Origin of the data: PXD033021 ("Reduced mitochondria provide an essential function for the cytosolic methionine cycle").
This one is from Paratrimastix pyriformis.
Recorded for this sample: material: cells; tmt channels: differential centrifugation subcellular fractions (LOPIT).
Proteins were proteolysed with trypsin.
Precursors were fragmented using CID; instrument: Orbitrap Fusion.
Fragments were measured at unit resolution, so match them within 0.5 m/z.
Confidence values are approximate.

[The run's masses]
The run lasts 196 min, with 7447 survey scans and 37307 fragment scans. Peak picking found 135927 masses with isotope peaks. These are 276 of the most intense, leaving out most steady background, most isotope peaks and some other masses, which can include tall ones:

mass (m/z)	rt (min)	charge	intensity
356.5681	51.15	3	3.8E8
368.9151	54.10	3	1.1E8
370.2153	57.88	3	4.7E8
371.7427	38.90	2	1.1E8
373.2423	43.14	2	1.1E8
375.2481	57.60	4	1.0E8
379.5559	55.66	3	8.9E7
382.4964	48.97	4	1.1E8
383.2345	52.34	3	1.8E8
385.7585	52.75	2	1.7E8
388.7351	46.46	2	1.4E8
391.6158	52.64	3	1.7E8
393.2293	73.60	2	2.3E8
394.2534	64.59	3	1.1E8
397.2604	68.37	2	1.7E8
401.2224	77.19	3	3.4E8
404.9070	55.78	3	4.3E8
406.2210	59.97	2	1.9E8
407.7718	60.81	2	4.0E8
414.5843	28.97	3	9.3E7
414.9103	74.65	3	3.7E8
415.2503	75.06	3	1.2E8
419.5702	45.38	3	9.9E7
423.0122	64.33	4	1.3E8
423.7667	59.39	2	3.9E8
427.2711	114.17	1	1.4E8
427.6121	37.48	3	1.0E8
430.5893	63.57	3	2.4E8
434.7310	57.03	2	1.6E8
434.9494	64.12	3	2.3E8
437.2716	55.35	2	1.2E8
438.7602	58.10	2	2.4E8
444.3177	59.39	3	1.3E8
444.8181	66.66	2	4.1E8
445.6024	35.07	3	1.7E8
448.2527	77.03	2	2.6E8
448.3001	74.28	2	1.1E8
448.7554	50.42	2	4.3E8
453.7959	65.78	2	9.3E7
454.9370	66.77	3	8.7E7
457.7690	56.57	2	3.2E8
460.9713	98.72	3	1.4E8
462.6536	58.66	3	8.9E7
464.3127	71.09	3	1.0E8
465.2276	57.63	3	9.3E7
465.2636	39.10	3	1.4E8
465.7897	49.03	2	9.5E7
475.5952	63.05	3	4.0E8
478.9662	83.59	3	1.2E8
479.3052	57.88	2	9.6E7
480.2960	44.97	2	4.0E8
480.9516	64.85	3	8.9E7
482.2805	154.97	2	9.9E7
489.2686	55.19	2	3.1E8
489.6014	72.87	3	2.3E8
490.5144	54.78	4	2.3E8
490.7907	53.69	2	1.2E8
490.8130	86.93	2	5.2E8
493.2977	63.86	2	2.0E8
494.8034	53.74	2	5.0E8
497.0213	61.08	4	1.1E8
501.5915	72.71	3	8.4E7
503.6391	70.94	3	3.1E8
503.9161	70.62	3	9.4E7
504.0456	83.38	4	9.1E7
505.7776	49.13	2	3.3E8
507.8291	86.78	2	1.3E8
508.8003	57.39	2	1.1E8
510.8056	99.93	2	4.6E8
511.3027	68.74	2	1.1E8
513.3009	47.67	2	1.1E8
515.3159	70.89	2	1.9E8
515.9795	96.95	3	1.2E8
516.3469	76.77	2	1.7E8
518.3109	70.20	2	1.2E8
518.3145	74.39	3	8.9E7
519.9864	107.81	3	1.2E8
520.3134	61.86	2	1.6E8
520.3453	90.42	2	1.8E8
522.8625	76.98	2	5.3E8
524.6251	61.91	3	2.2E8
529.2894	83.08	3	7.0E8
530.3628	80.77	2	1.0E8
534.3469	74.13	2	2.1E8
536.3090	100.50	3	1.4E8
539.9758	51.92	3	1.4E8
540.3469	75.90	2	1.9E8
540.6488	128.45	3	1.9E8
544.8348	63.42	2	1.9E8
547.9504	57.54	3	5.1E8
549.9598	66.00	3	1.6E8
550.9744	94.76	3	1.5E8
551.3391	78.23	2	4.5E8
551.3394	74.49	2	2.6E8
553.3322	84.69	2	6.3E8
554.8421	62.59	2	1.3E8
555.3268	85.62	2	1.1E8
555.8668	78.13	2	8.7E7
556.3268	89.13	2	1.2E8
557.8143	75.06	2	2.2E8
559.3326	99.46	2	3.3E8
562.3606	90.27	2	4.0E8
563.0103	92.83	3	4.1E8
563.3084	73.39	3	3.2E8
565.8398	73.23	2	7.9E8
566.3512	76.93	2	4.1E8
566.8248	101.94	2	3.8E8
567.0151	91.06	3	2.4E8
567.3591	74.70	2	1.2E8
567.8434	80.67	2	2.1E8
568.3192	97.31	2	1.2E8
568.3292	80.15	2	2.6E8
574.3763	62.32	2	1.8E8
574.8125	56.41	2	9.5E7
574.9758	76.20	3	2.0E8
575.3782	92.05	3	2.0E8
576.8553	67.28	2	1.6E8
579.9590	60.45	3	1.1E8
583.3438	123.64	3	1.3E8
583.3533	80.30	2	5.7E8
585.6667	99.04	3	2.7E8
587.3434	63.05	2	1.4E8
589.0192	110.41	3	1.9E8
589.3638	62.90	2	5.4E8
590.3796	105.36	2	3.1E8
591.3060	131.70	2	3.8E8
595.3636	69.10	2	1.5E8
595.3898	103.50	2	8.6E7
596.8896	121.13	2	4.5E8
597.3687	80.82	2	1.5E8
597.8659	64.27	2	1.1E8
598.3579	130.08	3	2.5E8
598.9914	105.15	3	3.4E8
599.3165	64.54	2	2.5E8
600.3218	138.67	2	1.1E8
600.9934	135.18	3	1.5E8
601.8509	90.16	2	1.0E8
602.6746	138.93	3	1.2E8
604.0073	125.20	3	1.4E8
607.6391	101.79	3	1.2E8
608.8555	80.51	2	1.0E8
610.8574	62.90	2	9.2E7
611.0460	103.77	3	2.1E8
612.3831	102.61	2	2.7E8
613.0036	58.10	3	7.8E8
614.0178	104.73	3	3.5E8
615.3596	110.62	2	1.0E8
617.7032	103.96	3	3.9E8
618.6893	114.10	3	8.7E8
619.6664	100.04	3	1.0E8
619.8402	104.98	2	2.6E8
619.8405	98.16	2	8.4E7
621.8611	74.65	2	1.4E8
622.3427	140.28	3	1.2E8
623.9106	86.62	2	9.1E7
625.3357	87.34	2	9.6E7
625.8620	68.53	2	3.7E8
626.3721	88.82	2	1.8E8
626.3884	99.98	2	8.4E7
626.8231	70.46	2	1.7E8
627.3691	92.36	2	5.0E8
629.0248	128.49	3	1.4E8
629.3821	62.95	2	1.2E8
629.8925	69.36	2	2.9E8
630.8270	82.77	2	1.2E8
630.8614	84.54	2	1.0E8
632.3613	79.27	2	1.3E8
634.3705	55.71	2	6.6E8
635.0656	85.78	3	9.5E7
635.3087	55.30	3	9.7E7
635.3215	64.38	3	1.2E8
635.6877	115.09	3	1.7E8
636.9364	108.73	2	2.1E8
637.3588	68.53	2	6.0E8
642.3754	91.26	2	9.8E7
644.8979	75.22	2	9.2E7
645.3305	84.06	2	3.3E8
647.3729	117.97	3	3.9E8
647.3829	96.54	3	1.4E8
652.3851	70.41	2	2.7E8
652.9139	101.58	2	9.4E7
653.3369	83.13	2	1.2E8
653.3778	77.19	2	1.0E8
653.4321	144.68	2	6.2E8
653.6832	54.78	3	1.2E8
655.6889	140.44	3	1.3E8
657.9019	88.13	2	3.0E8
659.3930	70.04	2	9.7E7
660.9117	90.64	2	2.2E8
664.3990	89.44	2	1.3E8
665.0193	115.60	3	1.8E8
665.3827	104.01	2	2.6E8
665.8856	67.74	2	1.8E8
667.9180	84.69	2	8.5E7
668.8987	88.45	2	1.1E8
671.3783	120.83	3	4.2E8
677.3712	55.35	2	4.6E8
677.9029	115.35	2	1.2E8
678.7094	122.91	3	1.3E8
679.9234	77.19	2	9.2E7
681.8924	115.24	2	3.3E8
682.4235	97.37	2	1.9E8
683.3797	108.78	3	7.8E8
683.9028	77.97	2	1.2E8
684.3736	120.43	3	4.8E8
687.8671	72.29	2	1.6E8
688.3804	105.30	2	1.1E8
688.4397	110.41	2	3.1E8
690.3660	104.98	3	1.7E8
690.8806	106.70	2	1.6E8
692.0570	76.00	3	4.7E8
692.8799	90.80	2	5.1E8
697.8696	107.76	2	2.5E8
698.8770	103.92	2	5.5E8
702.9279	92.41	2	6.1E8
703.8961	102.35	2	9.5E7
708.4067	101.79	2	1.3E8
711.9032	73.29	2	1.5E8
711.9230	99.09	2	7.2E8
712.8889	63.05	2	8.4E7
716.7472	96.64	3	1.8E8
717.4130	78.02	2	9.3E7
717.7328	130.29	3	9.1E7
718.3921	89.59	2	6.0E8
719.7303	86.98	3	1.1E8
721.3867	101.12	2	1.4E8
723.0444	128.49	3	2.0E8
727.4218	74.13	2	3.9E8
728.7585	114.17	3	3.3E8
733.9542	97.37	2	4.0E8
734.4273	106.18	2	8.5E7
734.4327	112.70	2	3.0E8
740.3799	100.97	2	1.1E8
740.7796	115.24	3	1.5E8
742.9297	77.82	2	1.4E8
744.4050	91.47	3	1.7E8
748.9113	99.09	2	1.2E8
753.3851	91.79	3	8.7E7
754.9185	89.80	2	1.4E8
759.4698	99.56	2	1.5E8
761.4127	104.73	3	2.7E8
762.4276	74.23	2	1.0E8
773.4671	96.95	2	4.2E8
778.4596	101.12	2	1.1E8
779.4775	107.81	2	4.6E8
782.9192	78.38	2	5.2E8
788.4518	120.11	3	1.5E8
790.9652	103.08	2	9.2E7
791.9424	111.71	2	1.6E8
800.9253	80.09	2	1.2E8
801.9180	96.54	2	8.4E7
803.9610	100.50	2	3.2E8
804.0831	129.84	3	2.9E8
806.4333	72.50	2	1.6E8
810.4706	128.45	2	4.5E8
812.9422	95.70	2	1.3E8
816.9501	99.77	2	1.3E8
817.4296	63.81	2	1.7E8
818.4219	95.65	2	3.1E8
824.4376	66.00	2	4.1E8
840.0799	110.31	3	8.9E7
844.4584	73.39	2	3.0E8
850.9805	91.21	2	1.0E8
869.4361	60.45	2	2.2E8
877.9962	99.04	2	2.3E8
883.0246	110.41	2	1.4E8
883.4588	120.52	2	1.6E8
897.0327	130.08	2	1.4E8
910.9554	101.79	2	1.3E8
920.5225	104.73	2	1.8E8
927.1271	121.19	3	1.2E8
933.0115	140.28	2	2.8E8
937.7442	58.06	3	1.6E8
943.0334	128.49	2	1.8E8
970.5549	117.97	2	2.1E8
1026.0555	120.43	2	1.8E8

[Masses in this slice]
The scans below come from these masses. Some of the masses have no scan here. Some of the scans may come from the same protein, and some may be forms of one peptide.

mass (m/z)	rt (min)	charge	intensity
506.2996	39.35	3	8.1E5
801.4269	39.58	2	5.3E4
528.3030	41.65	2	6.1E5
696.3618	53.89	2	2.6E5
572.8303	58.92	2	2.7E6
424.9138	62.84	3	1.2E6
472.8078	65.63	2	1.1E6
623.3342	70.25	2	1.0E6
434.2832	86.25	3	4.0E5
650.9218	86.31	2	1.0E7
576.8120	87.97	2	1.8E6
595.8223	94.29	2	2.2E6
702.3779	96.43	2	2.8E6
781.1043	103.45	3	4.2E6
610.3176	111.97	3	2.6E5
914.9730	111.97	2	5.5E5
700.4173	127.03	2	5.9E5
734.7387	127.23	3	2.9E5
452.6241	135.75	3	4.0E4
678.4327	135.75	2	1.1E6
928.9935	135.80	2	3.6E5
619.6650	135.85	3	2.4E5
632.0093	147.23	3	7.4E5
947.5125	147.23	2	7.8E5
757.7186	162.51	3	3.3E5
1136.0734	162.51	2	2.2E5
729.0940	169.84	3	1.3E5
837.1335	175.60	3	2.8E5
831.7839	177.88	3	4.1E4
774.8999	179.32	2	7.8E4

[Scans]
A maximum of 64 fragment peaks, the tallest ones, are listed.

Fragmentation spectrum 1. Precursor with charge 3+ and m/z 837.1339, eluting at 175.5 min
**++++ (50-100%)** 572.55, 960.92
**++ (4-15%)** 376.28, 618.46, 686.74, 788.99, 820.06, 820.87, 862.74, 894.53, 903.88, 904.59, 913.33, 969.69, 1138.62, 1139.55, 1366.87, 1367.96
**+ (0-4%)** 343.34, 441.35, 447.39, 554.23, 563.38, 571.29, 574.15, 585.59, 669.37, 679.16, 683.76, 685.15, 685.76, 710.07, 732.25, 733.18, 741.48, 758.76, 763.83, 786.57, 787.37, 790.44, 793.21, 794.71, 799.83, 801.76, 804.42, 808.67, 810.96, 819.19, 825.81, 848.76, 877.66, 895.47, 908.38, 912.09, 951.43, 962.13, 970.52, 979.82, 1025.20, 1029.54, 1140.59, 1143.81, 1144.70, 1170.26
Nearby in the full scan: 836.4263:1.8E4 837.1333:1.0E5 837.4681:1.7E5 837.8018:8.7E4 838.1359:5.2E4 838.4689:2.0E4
Annotated peaks: 376.28 is y(1), 572.55 is y(3), 786.57 is y(5), 1143.81 is y(8), 686.74 is y(10)^2, 808.67 is y(12)^2, 894.53 is b(6), 1138.62 is b(8), 618.46 is b(9)^2, 1366.87 is b(10), 788.99 is b(12)^2, 862.74 is b(13)^2, 913.33 is b(14)^2, 969.69 is b(15)^2, 903.88 is b(14)-18^2, 960.92 is b(15)-18^2, 895.47 is b(6) isotope, 1139.55 is b(8) isotope, 1144.70 is y(8) isotope
Likeliest peptide: (tmt)-ETFGQ(deam)TPFPMPLFTLPVK(tmt)
Assignment confidence: 0.80

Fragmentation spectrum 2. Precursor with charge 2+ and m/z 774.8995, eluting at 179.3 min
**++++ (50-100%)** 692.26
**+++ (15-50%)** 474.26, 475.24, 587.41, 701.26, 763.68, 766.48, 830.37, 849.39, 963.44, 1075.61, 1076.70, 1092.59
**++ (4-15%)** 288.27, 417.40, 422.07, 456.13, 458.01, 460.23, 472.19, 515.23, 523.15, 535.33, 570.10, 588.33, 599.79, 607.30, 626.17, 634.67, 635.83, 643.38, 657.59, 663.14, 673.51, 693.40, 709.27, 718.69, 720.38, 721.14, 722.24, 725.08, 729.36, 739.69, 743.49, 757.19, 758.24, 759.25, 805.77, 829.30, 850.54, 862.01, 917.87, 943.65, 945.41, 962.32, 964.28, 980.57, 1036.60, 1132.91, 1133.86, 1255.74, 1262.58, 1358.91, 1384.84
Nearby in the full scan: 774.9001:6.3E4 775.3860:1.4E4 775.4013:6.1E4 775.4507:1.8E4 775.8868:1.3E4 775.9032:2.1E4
Annotated peaks: 288.27 is y(2), 417.40 is y(3), 474.26 is y(4), 587.41 is y(5), 460.23 is b(4), 607.30 is b(5), 720.38 is b(6), 849.39 is b(7), 1075.61 is b(9), 945.41 is b(8)-17, 475.24 is y(4) isotope, 588.33 is y(5) isotope, 850.54 is b(7) isotope
Likeliest peptide: (ac)-SQDSFLEIIGELR
Assignment confidence: 0.99

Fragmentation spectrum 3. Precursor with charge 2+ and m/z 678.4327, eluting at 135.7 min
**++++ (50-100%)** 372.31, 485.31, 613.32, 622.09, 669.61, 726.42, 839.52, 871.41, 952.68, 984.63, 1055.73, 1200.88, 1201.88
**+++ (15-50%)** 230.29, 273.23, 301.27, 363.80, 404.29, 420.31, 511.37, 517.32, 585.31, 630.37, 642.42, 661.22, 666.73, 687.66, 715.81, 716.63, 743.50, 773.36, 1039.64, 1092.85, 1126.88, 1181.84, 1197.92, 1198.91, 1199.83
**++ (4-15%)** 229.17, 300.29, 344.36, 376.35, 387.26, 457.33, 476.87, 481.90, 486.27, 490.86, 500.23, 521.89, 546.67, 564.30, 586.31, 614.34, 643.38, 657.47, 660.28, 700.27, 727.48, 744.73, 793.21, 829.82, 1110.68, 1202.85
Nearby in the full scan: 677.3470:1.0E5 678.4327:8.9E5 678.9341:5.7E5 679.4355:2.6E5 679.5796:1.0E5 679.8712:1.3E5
Annotated peaks: 404.29 is y(4), 517.32 is y(5), 630.37 is y(6), 743.50 is y(7), 871.41 is y(8), 984.63 is y(9), 1055.73 is y(10), 301.27 is b(1), 485.31 is b(3), 613.32 is b(4), 726.42 is b(5), 839.52 is b(6), 952.68 is b(7), 1039.64 is b(8), 1110.68 is b(9), 1181.84 is b(10), 229.17 is y(2)-17, 387.26 is y(4)-17, 500.23 is y(5)-17, 273.23 is a(1), 344.36 is a(2), 457.33 is a(3), 585.31 is a(4), 372.31 is b(2) or y(7)^2, 669.61 is p-18^2, 486.27 is b(3) isotope, 614.34 is b(4) isotope, 727.48 is b(5) isotope
Likeliest peptide: (tmt)-AALQLLLSAAR
Assignment confidence: 0.99

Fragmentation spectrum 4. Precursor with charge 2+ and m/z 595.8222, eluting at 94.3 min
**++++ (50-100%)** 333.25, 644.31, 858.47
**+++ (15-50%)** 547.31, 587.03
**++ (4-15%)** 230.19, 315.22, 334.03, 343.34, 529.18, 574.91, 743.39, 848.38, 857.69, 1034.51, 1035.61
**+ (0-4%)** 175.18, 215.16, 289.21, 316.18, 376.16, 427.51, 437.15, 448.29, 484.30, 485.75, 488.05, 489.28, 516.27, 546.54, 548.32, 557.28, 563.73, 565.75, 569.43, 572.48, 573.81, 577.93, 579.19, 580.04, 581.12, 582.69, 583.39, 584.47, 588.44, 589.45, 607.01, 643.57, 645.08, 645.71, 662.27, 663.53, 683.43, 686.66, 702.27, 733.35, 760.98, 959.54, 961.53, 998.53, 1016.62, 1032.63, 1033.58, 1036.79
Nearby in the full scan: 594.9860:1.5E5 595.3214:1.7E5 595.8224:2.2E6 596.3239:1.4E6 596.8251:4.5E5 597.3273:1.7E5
Annotated peaks: 175.18 is y(1), 333.25 is y(3), 547.31 is y(5), 662.27 is y(6), 848.38 is y(7), 343.34 is b(1), 644.31 is b(3), 743.39 is b(4), 858.47 is b(5), 959.54 is b(6), 1016.62 is b(7), 587.03 is p-18^2, 548.32 is y(5) isotope
Likeliest peptide: (tmt)-LWDVDTGR
Assignment confidence: 0.99

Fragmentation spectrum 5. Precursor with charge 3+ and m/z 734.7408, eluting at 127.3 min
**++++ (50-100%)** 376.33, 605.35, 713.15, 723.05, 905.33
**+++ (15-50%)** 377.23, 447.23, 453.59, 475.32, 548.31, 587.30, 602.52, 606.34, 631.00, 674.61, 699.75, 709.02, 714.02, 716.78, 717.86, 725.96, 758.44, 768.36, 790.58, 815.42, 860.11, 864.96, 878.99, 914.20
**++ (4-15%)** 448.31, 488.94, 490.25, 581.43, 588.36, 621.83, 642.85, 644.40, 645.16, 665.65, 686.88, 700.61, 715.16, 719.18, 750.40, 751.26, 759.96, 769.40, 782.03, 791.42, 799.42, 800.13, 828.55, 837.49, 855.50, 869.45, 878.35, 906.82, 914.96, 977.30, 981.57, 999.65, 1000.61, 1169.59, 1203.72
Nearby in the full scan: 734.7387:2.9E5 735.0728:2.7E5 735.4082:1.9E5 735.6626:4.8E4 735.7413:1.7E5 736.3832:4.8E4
Annotated peaks: 376.33 is y(1), 447.23 is y(2), 548.31 is y(3), 605.35 is y(4), 768.36 is y(5), 855.50 is y(6), 723.05 is y(12)^2, 758.44 is b(5), 1203.72 is b(9), 602.52 is b(9)^2, 631.00 is b(10)^2, 674.61 is b(11)^2, 717.86 is b(12)^2, 799.42 is b(13)^2, 878.35 is b(15)^2, 914.20 is b(16)^2, 587.30 is y(4)-18, 750.40 is y(5)-18, 837.49 is y(6)-18, 621.83 is b(10)-18^2, 709.02 is b(12)-18^2, 790.58 is b(13)-18^2, 869.45 is b(15)-18^2, 905.33 is b(6) or b(16)-18^2, 377.23 is y(1) isotope, 448.31 is y(2) isotope, 606.34 is y(4) isotope, 751.26 is y(5)-18 isotope, 769.40 is y(5) isotope
Likeliest peptide: (tmt)-AC(cam)AIIFANLGSSYGTAK(tmt)
Assignment confidence: 0.99

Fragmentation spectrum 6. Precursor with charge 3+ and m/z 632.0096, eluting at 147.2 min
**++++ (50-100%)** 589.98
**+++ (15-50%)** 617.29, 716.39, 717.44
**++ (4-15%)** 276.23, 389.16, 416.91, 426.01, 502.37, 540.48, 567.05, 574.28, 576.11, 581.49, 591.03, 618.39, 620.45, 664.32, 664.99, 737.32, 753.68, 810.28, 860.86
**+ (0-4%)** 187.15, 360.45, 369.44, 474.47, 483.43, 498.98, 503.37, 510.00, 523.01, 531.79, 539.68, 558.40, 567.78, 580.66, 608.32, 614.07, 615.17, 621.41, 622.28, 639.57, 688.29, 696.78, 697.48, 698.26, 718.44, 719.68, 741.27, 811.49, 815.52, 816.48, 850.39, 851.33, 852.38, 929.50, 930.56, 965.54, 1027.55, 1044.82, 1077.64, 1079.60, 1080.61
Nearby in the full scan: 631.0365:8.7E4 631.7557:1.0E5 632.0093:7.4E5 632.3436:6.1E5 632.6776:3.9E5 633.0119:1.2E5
Annotated peaks: 276.23 is y(2), 389.16 is y(3), 502.37 is y(4), 617.29 is y(5), 716.39 is y(6), 815.52 is y(7), 929.50 is y(8), 737.32 is b(4), 850.39 is b(5), 965.54 is b(6), 1079.60 is b(7), 540.48 is b(7)^2, 589.98 is b(8)^2, 696.78 is b(10)^2, 753.68 is b(11)^2, 810.28 is b(12)^2, 608.32 is a(3), 503.37 is y(4) isotope, 618.39 is y(5) isotope, 717.44 is y(6) isotope, 816.48 is y(7) isotope, 851.33 is b(5) isotope, 930.56 is y(8) isotope, 1080.61 is b(7) isotope
Likeliest peptide: (tmt)-DYQTLDNVVDLITR
Assignment confidence: 0.99

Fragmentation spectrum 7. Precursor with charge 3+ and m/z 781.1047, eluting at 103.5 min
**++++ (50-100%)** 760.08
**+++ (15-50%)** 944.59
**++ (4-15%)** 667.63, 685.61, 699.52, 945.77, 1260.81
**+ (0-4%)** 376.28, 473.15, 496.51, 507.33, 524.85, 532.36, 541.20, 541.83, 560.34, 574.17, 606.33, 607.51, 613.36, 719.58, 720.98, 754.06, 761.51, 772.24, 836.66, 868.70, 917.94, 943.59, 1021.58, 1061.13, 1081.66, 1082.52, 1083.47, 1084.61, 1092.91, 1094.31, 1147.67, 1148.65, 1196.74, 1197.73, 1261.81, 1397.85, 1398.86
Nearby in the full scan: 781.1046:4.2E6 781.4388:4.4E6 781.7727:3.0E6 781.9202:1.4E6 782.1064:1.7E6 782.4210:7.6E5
Annotated peaks: 507.33 is y(2), 606.33 is y(3), 719.58 is y(4), 944.59 is y(6), 473.15 is y(6)^2, 1081.66 is y(7), 1147.67 is b(10), 1260.81 is b(11), 699.52 is b(12)^2, 945.77 is y(6) isotope, 1082.52 is y(7) isotope, 1148.65 is b(10) isotope, 1261.81 is b(11) isotope
Likeliest peptide: (tmt)-AGVGVC(cam)AM(ox)GVLHPQLVMK(tmt)
Assignment confidence: 0.90

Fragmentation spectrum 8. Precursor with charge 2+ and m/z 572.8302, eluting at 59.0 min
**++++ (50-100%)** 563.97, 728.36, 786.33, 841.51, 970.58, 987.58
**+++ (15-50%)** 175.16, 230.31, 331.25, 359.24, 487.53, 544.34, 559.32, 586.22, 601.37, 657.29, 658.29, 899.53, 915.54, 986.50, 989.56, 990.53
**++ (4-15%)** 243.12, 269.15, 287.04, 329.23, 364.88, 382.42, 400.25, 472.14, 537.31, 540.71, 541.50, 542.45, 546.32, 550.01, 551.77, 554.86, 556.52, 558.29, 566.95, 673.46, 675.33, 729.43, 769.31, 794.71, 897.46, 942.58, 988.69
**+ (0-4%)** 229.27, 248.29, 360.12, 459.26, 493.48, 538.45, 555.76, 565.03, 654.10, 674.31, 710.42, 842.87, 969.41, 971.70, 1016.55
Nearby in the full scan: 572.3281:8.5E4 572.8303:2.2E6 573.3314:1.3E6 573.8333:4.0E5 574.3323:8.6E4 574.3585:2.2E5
Annotated peaks: 175.16 is y(1), 559.32 is y(5), 786.33 is y(7), 359.24 is b(1), 487.53 is b(2), 586.22 is b(3), 657.29 is b(4), 728.36 is b(5), 841.51 is b(6), 970.58 is b(7), 287.04 is y(2)-17, 400.25 is y(3)-17, 710.42 is b(5)-18, 331.25 is a(1), 459.26 is a(2), 558.29 is a(3), 942.58 is a(7), 563.97 is p-18^2, 360.12 is b(1) isotope, 729.43 is b(5) isotope, 971.70 is b(7) isotope
Likeliest peptide: (tmt)-EQVAALER
Assignment confidence: 0.90

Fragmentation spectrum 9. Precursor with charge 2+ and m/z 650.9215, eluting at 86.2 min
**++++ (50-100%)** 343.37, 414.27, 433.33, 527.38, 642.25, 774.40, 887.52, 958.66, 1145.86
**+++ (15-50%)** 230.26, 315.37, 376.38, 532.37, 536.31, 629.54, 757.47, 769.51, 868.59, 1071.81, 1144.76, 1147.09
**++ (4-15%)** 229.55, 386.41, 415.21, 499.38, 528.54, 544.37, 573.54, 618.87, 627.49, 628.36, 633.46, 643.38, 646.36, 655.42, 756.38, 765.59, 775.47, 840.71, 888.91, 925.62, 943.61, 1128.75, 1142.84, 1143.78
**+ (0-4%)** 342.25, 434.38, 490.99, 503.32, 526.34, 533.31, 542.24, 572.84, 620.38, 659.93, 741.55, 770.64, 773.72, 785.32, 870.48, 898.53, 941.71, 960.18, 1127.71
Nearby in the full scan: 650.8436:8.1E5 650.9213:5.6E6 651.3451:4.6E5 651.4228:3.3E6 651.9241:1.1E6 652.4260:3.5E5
Annotated peaks: 376.38 is y(1), 433.33 is y(2), 532.37 is y(3), 646.36 is y(4), 774.40 is y(5), 887.52 is y(6), 958.66 is y(7), 343.37 is b(1), 414.27 is b(2), 527.38 is b(3), 655.42 is b(4), 769.51 is b(5), 868.59 is b(6), 925.62 is b(7), 757.47 is y(5)-17, 870.48 is y(6)-17, 315.37 is a(1), 386.41 is a(2), 499.38 is a(3), 627.49 is a(4), 741.55 is a(5), 642.25 is p-18^2, 434.38 is y(2) isotope, 528.54 is b(3) isotope, 533.31 is y(3) isotope, 770.64 is b(5) isotope, 775.47 is y(5) isotope
Likeliest peptide: (tmt)-LAIQNVGK(tmt)
Assignment confidence: 0.99

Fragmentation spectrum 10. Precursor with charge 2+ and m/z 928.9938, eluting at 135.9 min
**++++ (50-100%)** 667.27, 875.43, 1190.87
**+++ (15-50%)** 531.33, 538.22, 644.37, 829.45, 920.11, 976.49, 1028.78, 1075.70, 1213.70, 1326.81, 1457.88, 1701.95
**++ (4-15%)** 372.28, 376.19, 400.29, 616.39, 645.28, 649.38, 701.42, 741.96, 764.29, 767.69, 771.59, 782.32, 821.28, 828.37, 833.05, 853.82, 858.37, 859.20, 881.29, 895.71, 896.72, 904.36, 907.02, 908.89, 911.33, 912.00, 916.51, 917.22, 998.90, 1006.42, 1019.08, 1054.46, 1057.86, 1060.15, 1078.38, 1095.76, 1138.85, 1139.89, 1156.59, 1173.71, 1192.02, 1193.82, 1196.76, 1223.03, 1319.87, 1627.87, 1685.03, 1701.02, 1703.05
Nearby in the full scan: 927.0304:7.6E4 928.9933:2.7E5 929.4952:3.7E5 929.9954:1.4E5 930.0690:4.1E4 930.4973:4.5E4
Annotated peaks: 538.22 is y(4), 667.27 is y(5), 782.32 is y(6), 881.29 is y(7), 1028.78 is y(8), 1156.59 is y(9), 1213.70 is y(10), 1326.81 is y(11), 1457.88 is y(12), 400.29 is b(2), 531.33 is b(3), 644.37 is b(4), 701.42 is b(5), 829.45 is b(6), 976.49 is b(7), 1075.70 is b(8), 1190.87 is b(9), 1319.87 is b(10), 649.38 is y(5)-18, 764.29 is y(6)-18, 1173.71 is b(9)-17, 372.28 is a(2), 616.39 is a(4), 920.11 is p-18^2, 645.28 is b(4) isotope, 1192.02 is b(9) isotope
Likeliest peptide: (tmt)-GLMLGQFVDEYTVR
Assignment confidence: 0.99

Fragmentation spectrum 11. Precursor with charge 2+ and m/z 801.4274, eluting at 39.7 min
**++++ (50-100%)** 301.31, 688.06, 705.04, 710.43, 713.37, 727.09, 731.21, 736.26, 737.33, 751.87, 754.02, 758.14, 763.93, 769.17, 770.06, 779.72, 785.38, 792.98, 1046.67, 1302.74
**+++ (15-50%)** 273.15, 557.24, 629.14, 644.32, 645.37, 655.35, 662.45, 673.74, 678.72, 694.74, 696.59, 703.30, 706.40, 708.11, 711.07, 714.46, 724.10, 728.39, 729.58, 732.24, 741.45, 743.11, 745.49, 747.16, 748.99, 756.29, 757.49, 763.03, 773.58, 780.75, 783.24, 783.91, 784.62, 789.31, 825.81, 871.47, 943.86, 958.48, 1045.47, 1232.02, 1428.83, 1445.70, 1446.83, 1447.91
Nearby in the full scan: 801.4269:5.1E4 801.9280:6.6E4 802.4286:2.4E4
Annotated peaks: 703.30 is y(7), 871.47 is y(9), 958.48 is y(10), 1045.47 is y(11), 301.31 is b(1), 557.24 is b(4), 644.32 is b(5), 731.21 is b(6), 713.37 is b(6)-18, 273.15 is a(1), 714.46 is b(6)-18 isotope, 732.24 is b(6) isotope
Likeliest peptide: (tmt)-AAGQSSAPPATATSR
Assignment confidence: 0.75

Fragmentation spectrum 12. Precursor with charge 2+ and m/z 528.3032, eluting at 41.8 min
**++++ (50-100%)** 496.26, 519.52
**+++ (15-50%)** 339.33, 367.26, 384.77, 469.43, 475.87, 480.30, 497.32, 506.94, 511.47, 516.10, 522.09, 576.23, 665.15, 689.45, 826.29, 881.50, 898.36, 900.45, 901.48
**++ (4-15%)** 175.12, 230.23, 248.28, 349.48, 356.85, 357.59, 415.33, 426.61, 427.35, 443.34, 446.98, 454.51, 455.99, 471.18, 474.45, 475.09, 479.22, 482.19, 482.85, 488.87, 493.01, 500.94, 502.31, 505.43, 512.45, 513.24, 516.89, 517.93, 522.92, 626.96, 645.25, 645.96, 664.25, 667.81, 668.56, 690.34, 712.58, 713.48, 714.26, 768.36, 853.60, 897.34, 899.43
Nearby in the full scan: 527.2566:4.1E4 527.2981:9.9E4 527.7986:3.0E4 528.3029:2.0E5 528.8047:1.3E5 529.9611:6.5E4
Annotated peaks: 175.12 is y(1), 576.23 is y(5), 689.45 is y(6), 367.26 is b(1), 480.30 is b(2), 768.36 is b(5), 881.50 is b(6), 339.33 is a(1), 853.60 is a(6), 519.52 is p-18^2, 690.34 is y(6) isotope
Likeliest peptide: (tmt)-HLGC(cam)ALR
Assignment confidence: 0.80

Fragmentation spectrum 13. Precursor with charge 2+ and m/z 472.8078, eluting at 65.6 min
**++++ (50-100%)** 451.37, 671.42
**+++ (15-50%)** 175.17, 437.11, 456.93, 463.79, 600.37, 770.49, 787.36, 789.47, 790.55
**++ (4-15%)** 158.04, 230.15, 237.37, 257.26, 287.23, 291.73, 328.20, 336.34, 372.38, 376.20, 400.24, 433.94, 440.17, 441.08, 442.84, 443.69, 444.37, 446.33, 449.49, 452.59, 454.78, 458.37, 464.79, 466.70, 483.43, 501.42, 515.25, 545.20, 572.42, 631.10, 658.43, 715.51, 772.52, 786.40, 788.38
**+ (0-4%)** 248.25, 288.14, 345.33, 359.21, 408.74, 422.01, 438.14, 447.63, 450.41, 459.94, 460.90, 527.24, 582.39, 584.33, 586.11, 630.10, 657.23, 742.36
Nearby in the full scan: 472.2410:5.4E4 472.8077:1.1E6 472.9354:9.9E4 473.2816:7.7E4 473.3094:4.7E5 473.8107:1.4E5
Annotated peaks: 175.17 is y(1), 345.33 is y(3), 444.37 is y(4), 545.20 is y(5), 658.43 is y(6), 287.23 is b(1), 400.24 is b(2), 501.42 is b(3), 600.37 is b(4), 671.42 is b(5), 770.49 is b(6), 158.04 is y(1)-17, 328.20 is y(3)-17, 527.24 is y(5)-18, 582.39 is b(4)-18, 572.42 is a(4), 463.79 is p-18^2
Likeliest peptide: (tmt)-GLTVAVR
Assignment confidence: 0.90

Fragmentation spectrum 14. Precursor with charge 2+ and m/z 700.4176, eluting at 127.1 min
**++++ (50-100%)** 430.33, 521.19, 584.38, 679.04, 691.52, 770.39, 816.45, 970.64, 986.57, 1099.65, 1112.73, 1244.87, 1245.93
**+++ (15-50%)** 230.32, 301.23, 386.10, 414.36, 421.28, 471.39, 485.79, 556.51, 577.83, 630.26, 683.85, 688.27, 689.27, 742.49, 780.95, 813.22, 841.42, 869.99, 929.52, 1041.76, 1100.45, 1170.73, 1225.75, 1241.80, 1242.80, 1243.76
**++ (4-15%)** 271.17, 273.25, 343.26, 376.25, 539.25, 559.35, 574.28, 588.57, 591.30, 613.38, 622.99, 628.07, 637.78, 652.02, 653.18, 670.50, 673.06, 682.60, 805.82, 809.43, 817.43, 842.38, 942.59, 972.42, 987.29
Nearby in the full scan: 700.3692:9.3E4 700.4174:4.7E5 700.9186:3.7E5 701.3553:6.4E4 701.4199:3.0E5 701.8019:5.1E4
Annotated peaks: 430.33 is y(4), 559.35 is y(5), 630.26 is y(6), 816.45 is y(7), 929.52 is y(8), 986.57 is y(9), 1099.65 is y(10), 301.23 is b(1), 414.36 is b(2), 471.39 is b(3), 584.38 is b(4), 770.39 is b(5), 841.42 is b(6), 970.64 is b(7), 1041.76 is b(8), 1112.73 is b(9), 1225.75 is b(10), 613.38 is y(6)-17, 273.25 is a(1), 556.51 is a(4), 742.49 is a(5), 942.59 is a(7), 691.52 is p-18^2, 817.43 is y(7) isotope, 842.38 is b(6) isotope, 1100.45 is y(10) isotope
Likeliest peptide: (tmt)-ALGLWAEAALR
Assignment confidence: 0.99

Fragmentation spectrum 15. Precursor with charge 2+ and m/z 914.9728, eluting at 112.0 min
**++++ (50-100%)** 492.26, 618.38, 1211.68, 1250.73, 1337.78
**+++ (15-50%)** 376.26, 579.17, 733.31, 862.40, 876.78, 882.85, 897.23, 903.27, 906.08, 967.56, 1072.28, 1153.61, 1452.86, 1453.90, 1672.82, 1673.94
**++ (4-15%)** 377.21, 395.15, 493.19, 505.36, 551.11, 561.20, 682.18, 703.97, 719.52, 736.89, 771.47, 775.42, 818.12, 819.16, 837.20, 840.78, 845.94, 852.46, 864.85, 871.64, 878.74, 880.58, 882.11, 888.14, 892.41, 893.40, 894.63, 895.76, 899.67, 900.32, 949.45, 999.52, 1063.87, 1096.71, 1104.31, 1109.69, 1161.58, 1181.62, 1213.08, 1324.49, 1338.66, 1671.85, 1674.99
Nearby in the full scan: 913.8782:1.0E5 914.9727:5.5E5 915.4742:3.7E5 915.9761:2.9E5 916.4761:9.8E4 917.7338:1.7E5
Annotated peaks: 376.26 is y(1), 505.36 is y(2), 618.38 is y(3), 880.58 is y(5), 967.56 is y(6), 1153.61 is y(8), 1250.73 is y(9), 1337.78 is y(10), 1452.86 is y(11), 492.26 is b(2), 579.17 is b(3), 862.40 is b(6), 1211.68 is b(9), 1324.49 is b(10), 1453.90 is b(11), 561.20 is b(3)-18, 733.31 is b(5) or y(4), 1096.71 is y(7) or b(8), 906.08 is p-18^2, 493.19 is b(2) isotope, 1338.66 is y(10) isotope
Likeliest peptide: (tmt)-FDSPGESFDIEK(tmt)
Assignment confidence: 0.99

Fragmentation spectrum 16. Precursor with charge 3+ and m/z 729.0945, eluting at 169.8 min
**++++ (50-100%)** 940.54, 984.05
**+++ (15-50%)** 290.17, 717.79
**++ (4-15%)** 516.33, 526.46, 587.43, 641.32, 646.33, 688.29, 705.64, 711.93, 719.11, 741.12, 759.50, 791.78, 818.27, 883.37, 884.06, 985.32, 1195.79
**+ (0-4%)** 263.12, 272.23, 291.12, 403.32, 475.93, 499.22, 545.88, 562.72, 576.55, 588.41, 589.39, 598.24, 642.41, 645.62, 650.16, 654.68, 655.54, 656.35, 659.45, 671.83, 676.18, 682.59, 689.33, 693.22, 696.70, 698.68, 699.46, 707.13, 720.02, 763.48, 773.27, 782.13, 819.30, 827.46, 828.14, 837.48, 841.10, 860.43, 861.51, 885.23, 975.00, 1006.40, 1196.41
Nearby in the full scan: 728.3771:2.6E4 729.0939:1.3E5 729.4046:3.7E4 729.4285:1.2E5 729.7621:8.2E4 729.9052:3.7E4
Annotated peaks: none
Likeliest peptide: unidentified

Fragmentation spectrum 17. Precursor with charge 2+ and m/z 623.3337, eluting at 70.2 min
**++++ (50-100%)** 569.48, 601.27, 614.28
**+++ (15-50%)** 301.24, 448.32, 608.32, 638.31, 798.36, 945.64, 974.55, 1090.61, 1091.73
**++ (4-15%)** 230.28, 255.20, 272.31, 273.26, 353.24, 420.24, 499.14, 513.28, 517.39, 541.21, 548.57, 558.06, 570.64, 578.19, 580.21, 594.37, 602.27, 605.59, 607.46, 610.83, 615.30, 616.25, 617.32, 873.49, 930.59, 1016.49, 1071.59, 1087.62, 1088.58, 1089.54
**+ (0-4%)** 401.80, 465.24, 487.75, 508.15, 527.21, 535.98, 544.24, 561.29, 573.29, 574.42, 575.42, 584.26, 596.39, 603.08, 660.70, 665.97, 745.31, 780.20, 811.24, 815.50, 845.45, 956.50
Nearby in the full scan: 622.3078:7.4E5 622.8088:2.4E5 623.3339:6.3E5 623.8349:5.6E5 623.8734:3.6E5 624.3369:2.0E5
Annotated peaks: 272.31 is y(2), 638.31 is y(6), 798.36 is y(7), 945.64 is y(8), 301.24 is b(1), 448.32 is b(2), 608.32 is b(3), 873.49 is b(6), 974.55 is b(7), 1071.59 is b(8), 255.20 is y(2)-17, 956.50 is b(7)-18, 273.26 is a(1), 420.24 is a(2), 580.21 is a(3), 845.45 is a(6), 614.28 is p-18^2
Likeliest peptide: (tmt)-AFC(cam)PPATPR
Assignment confidence: 0.99

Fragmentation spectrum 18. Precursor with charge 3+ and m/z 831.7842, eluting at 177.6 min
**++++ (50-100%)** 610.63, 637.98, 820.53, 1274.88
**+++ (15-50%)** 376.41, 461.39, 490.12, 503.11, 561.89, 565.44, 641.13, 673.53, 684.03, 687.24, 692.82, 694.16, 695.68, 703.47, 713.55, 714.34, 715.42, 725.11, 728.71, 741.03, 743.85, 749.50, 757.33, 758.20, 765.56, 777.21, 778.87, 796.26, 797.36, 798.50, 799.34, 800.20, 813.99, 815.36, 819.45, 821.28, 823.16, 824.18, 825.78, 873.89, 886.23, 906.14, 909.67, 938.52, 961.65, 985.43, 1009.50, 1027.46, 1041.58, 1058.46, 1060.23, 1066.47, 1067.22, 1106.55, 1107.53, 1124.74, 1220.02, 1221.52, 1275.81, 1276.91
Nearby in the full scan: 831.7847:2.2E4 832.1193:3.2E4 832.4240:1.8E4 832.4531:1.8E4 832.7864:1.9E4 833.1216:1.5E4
Annotated peaks: none
Likeliest peptide: no peptide assigned

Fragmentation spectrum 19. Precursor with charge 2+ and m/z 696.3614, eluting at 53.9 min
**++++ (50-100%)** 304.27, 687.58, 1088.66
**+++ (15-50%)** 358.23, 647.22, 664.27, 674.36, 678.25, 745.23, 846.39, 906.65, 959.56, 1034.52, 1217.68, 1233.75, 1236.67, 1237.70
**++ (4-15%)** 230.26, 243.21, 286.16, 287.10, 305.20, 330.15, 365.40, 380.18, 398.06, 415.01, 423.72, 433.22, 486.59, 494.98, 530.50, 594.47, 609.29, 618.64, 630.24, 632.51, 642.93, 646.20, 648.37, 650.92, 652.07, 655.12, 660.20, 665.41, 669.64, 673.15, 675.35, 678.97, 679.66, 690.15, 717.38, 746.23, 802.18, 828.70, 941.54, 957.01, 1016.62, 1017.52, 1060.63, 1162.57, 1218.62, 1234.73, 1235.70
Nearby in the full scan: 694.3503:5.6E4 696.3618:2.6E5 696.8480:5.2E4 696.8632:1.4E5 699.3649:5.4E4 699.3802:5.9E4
Annotated peaks: 304.27 is y(2), 433.22 is y(3), 647.22 is y(5), 906.65 is y(7), 1034.52 is y(8), 358.23 is b(1), 646.20 is b(3), 745.23 is b(4), 846.39 is b(5), 959.56 is b(6), 1088.66 is b(7), 1217.68 is b(8), 286.16 is y(2)-18, 630.24 is y(5)-17, 1016.62 is y(8)-18, 941.54 is b(6)-18, 330.15 is a(1), 717.38 is a(4), 1060.63 is a(7), 687.58 is p-18^2, 1218.62 is b(8) isotope
Likeliest peptide: (tmt)-QQC(cam)VTLEER
Assignment confidence: 0.99

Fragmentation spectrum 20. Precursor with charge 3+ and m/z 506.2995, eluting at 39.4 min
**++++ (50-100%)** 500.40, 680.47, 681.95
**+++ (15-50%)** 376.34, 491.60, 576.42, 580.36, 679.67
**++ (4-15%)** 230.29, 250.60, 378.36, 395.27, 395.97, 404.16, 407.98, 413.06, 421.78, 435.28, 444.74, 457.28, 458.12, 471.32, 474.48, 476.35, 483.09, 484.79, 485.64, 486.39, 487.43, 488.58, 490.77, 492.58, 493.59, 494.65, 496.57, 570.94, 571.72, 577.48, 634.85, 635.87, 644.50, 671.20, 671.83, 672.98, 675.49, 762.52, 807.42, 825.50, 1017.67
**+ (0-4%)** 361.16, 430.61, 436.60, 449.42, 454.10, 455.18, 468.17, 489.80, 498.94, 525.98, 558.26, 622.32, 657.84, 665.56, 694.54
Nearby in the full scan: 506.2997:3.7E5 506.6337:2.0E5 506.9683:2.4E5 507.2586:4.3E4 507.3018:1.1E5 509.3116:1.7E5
Annotated peaks: 376.34 is y(1), 576.42 is y(3), 675.49 is y(4), 762.52 is y(5), 1017.67 is y(8), 378.36 is b(5)^2, 421.78 is b(6)^2, 471.32 is b(7)^2, 571.72 is b(9)^2, 487.43 is y(2)-18, 580.36 is b(3)-17, 577.48 is y(3) isotope
Likeliest peptide: (tmt)-NRPGTSVAEK(tmt)
Assignment confidence: 0.99

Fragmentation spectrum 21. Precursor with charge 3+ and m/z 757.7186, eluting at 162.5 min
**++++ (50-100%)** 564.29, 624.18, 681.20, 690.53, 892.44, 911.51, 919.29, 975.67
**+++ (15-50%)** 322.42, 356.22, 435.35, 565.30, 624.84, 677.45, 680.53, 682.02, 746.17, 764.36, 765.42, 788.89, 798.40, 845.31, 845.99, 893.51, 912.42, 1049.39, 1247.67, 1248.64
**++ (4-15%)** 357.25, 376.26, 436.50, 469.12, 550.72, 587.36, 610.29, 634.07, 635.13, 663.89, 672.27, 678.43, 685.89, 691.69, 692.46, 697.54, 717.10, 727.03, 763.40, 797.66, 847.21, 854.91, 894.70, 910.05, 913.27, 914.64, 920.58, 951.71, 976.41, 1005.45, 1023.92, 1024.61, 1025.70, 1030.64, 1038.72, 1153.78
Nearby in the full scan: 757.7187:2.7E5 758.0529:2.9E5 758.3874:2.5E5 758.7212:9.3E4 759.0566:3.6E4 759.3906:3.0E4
Annotated peaks: 322.42 is y(2), 435.35 is y(3), 564.29 is y(4), 677.45 is y(5), 764.36 is y(6), 911.51 is y(7), 1024.61 is y(8), 1153.78 is y(9), 690.53 is y(11)^2, 763.40 is b(5), 892.44 is b(6), 1247.67 is b(9), 624.18 is b(9)^2, 681.20 is b(10)^2, 919.29 is b(14)^2, 975.67 is b(15)^2, 1049.39 is b(16)^2, 788.89 is b(12)-18^2, 910.05 is b(14)-18^2, 436.50 is y(3) isotope, 565.30 is y(4) isotope, 678.43 is y(5) isotope, 893.51 is b(6) isotope, 912.42 is y(7) isotope, 1025.70 is y(8) isotope, 1248.64 is b(9) isotope
Likeliest peptide: (tmt)-EAGFEEPEEIFSIELFR
Assignment confidence: 0.99

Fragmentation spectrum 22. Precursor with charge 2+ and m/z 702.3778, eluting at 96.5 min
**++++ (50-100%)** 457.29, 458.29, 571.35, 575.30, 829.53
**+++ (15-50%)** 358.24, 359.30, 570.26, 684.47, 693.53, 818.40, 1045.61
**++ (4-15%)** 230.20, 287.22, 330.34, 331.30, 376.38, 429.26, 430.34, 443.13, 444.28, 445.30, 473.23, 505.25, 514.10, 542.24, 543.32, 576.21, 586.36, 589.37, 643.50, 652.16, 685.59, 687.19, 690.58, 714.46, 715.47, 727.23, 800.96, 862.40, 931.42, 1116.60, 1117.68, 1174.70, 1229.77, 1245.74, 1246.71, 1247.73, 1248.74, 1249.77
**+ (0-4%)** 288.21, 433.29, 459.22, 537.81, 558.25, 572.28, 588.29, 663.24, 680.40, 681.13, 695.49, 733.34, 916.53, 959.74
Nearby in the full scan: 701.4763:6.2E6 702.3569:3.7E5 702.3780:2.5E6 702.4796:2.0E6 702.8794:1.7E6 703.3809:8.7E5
Annotated peaks: 359.30 is y(3), 575.30 is y(5), 818.40 is y(8), 931.42 is y(9), 287.22 is b(1), 473.23 is b(2), 586.36 is b(3), 643.50 is b(4), 714.46 is b(5), 829.53 is b(6), 916.53 is b(7), 1045.61 is b(8), 1116.60 is b(9), 1229.77 is b(10), 457.29 is y(9)-18^2, 445.30 is a(2), 693.53 is p-18^2, 576.21 is y(5) isotope
Likeliest peptide: (tmt)-GWLGADSEALR
Assignment confidence: 0.99

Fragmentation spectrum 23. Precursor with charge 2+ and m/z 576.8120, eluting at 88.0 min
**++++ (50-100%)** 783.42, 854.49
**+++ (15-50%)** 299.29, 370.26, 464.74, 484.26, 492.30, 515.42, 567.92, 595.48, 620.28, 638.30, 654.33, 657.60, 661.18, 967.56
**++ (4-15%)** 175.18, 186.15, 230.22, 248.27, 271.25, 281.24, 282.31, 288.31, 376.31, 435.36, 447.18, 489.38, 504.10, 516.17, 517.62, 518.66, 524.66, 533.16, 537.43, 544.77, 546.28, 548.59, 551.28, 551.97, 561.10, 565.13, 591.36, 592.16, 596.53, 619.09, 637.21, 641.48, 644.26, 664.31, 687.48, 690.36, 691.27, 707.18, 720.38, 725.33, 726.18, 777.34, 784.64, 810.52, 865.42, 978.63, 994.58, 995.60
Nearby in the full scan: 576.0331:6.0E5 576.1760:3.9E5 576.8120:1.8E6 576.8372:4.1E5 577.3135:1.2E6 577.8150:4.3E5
Annotated peaks: 175.18 is y(1), 288.31 is y(2), 435.36 is y(3), 492.30 is y(4), 620.28 is y(5), 783.42 is y(6), 854.49 is y(7), 967.56 is y(8), 484.26 is y(8)^2, 186.15 is b(2), 299.29 is b(3), 370.26 is b(4), 533.16 is b(5), 865.42 is b(8), 978.63 is b(9), 281.24 is b(3)-18, 516.17 is b(5)-17, 644.26 is b(6)-17, 690.36 is a(7), 567.92 is p-18^2
Likeliest peptide: NALAYQGFLR
Assignment confidence: 0.99

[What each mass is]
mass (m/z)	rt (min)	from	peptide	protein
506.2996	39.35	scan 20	(tmt)-NRPGTSVAEK(tmt)	Etoposide-induced protein 2.4-domain-containing protein (A0ABQ8UPA2)
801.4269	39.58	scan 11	(tmt)-AAGQSSAPPATATSR (uncertain)	NAD-dependent protein deacetylase sirtuin-1 (A0ABQ8U686), if the peptide is right
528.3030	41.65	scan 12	(tmt)-HLGC(cam)ALR (uncertain)	Nucleolar pre-ribosomal-associated protein 1 (A0ABQ8UR54), if the peptide is right
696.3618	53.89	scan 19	(tmt)-QQC(cam)VTLEER	Uncharacterized protein (A0ABQ8UK83)
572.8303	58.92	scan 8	(tmt)-EQVAALER	-
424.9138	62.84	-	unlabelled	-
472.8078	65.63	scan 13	(tmt)-GLTVAVR	Nucleolar pre-ribosomal-associated protein 1 (A0ABQ8UR54)
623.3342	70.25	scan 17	(tmt)-AFC(cam)PPATPR	Nucleolar pre-ribosomal-associated protein 1 (A0ABQ8UR54)
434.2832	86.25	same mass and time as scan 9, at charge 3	(tmt)-LAIQNVGK(tmt)	26S proteasome non-ATPase regulatory subunit 14 (A0ABQ8UG51)
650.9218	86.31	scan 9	(tmt)-LAIQNVGK(tmt)	26S proteasome non-ATPase regulatory subunit 14 (A0ABQ8UG51)
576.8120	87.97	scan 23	NALAYQGFLR	Etoposide-induced protein 2.4-domain-containing protein (A0ABQ8UPA2)
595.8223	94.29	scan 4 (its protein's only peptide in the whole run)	(tmt)-LWDVDTGR	Dynein assembly factor with WDR repeat domains 1 (A0ABQ8UNJ3) (rests on one peptide)
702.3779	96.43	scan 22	(tmt)-GWLGADSEALR	Nucleolar pre-ribosomal-associated protein 1 (A0ABQ8UR54)
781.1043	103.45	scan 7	(tmt)-AGVGVC(cam)AM(ox)GVLHPQLVMK(tmt)	V-type proton ATPase proteolipid subunit (A0ABQ8UAF8)
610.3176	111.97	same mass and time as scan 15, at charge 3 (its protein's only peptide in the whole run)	(tmt)-FDSPGESFDIEK(tmt)	Glutathione synthase (A0ABQ8UEV4) (rests on one peptide)
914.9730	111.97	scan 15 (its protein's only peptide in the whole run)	(tmt)-FDSPGESFDIEK(tmt)	Glutathione synthase (A0ABQ8UEV4) (rests on one peptide)
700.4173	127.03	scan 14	(tmt)-ALGLWAEAALR	Nucleolar pre-ribosomal-associated protein 1 (A0ABQ8UR54)
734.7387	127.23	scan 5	(tmt)-AC(cam)AIIFANLGSSYGTAK(tmt)	V-type proton ATPase proteolipid subunit (A0ABQ8UAF8)
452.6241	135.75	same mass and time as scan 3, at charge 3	(tmt)-AALQLLLSAAR	Nucleolar pre-ribosomal-associated protein 1 (A0ABQ8UR54)
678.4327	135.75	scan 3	(tmt)-AALQLLLSAAR	Nucleolar pre-ribosomal-associated protein 1 (A0ABQ8UR54)
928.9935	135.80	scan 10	(tmt)-GLMLGQFVDEYTVR	26S proteasome non-ATPase regulatory subunit 14 (A0ABQ8UG51)
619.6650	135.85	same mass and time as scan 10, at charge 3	(tmt)-GLMLGQFVDEYTVR	26S proteasome non-ATPase regulatory subunit 14 (A0ABQ8UG51)
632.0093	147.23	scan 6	(tmt)-DYQTLDNVVDLITR	NAD-dependent protein deacetylase sirtuin-1 (A0ABQ8U686)
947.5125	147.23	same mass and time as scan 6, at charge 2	(tmt)-DYQTLDNVVDLITR	NAD-dependent protein deacetylase sirtuin-1 (A0ABQ8U686)
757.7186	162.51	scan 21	(tmt)-EAGFEEPEEIFSIELFR	NAD-dependent protein deacetylase sirtuin-1 (A0ABQ8U686)
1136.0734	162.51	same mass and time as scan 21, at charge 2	(tmt)-EAGFEEPEEIFSIELFR	NAD-dependent protein deacetylase sirtuin-1 (A0ABQ8U686)
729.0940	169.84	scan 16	unlabelled	-
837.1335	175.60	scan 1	(tmt)-ETFGQ(deam)TPFPMPLFTLPVK(tmt) (uncertain)	Etoposide-induced protein 2.4-domain-containing protein (A0ABQ8UPA2), if the peptide is right
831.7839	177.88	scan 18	unlabelled	-
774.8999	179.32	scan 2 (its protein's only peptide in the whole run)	(ac)-SQDSFLEIIGELR	Uncharacterized protein (A0ABQ8UC85) (rests on one peptide)

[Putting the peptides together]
- Scans 3, 13, 14, 17 and 22: 5 peptides of Nucleolar pre-ribosomal-associated protein 1 (PAPYR_2787, A0ABQ8UR54). These scans cover residues 625-633, 1070-1080, 1315-1332 and 2109-2119 of its 2283 residues. Scan 12 may belong here too.
- Scans 5 and 7: 2 peptides of V-type proton ATPase proteolipid subunit (PAPYR_8582, A0ABQ8UAF8). These scans cover residues 21-55 of its 161 residues.
- Scans 6 and 21: 2 peptides of NAD-dependent protein deacetylase sirtuin-1 (PAPYR_10363, A0ABQ8U686). These scans cover residues 59-72 and 105-121 of its 444 residues. Scan 11 may belong here too.
- Scans 9 and 10: 2 peptides of 26S proteasome non-ATPase regulatory subunit 14 (PAPYR_7164, A0ABQ8UG51). These scans cover residues 230-243 and 449-456 of its 488 residues.
- Scans 20 and 23: 2 peptides of Etoposide-induced protein 2.4-domain-containing protein (PAPYR_3829, A0ABQ8UPA2). These scans cover residues 17-26 and 196-205 of its 308 residues. Scan 1 may belong here too.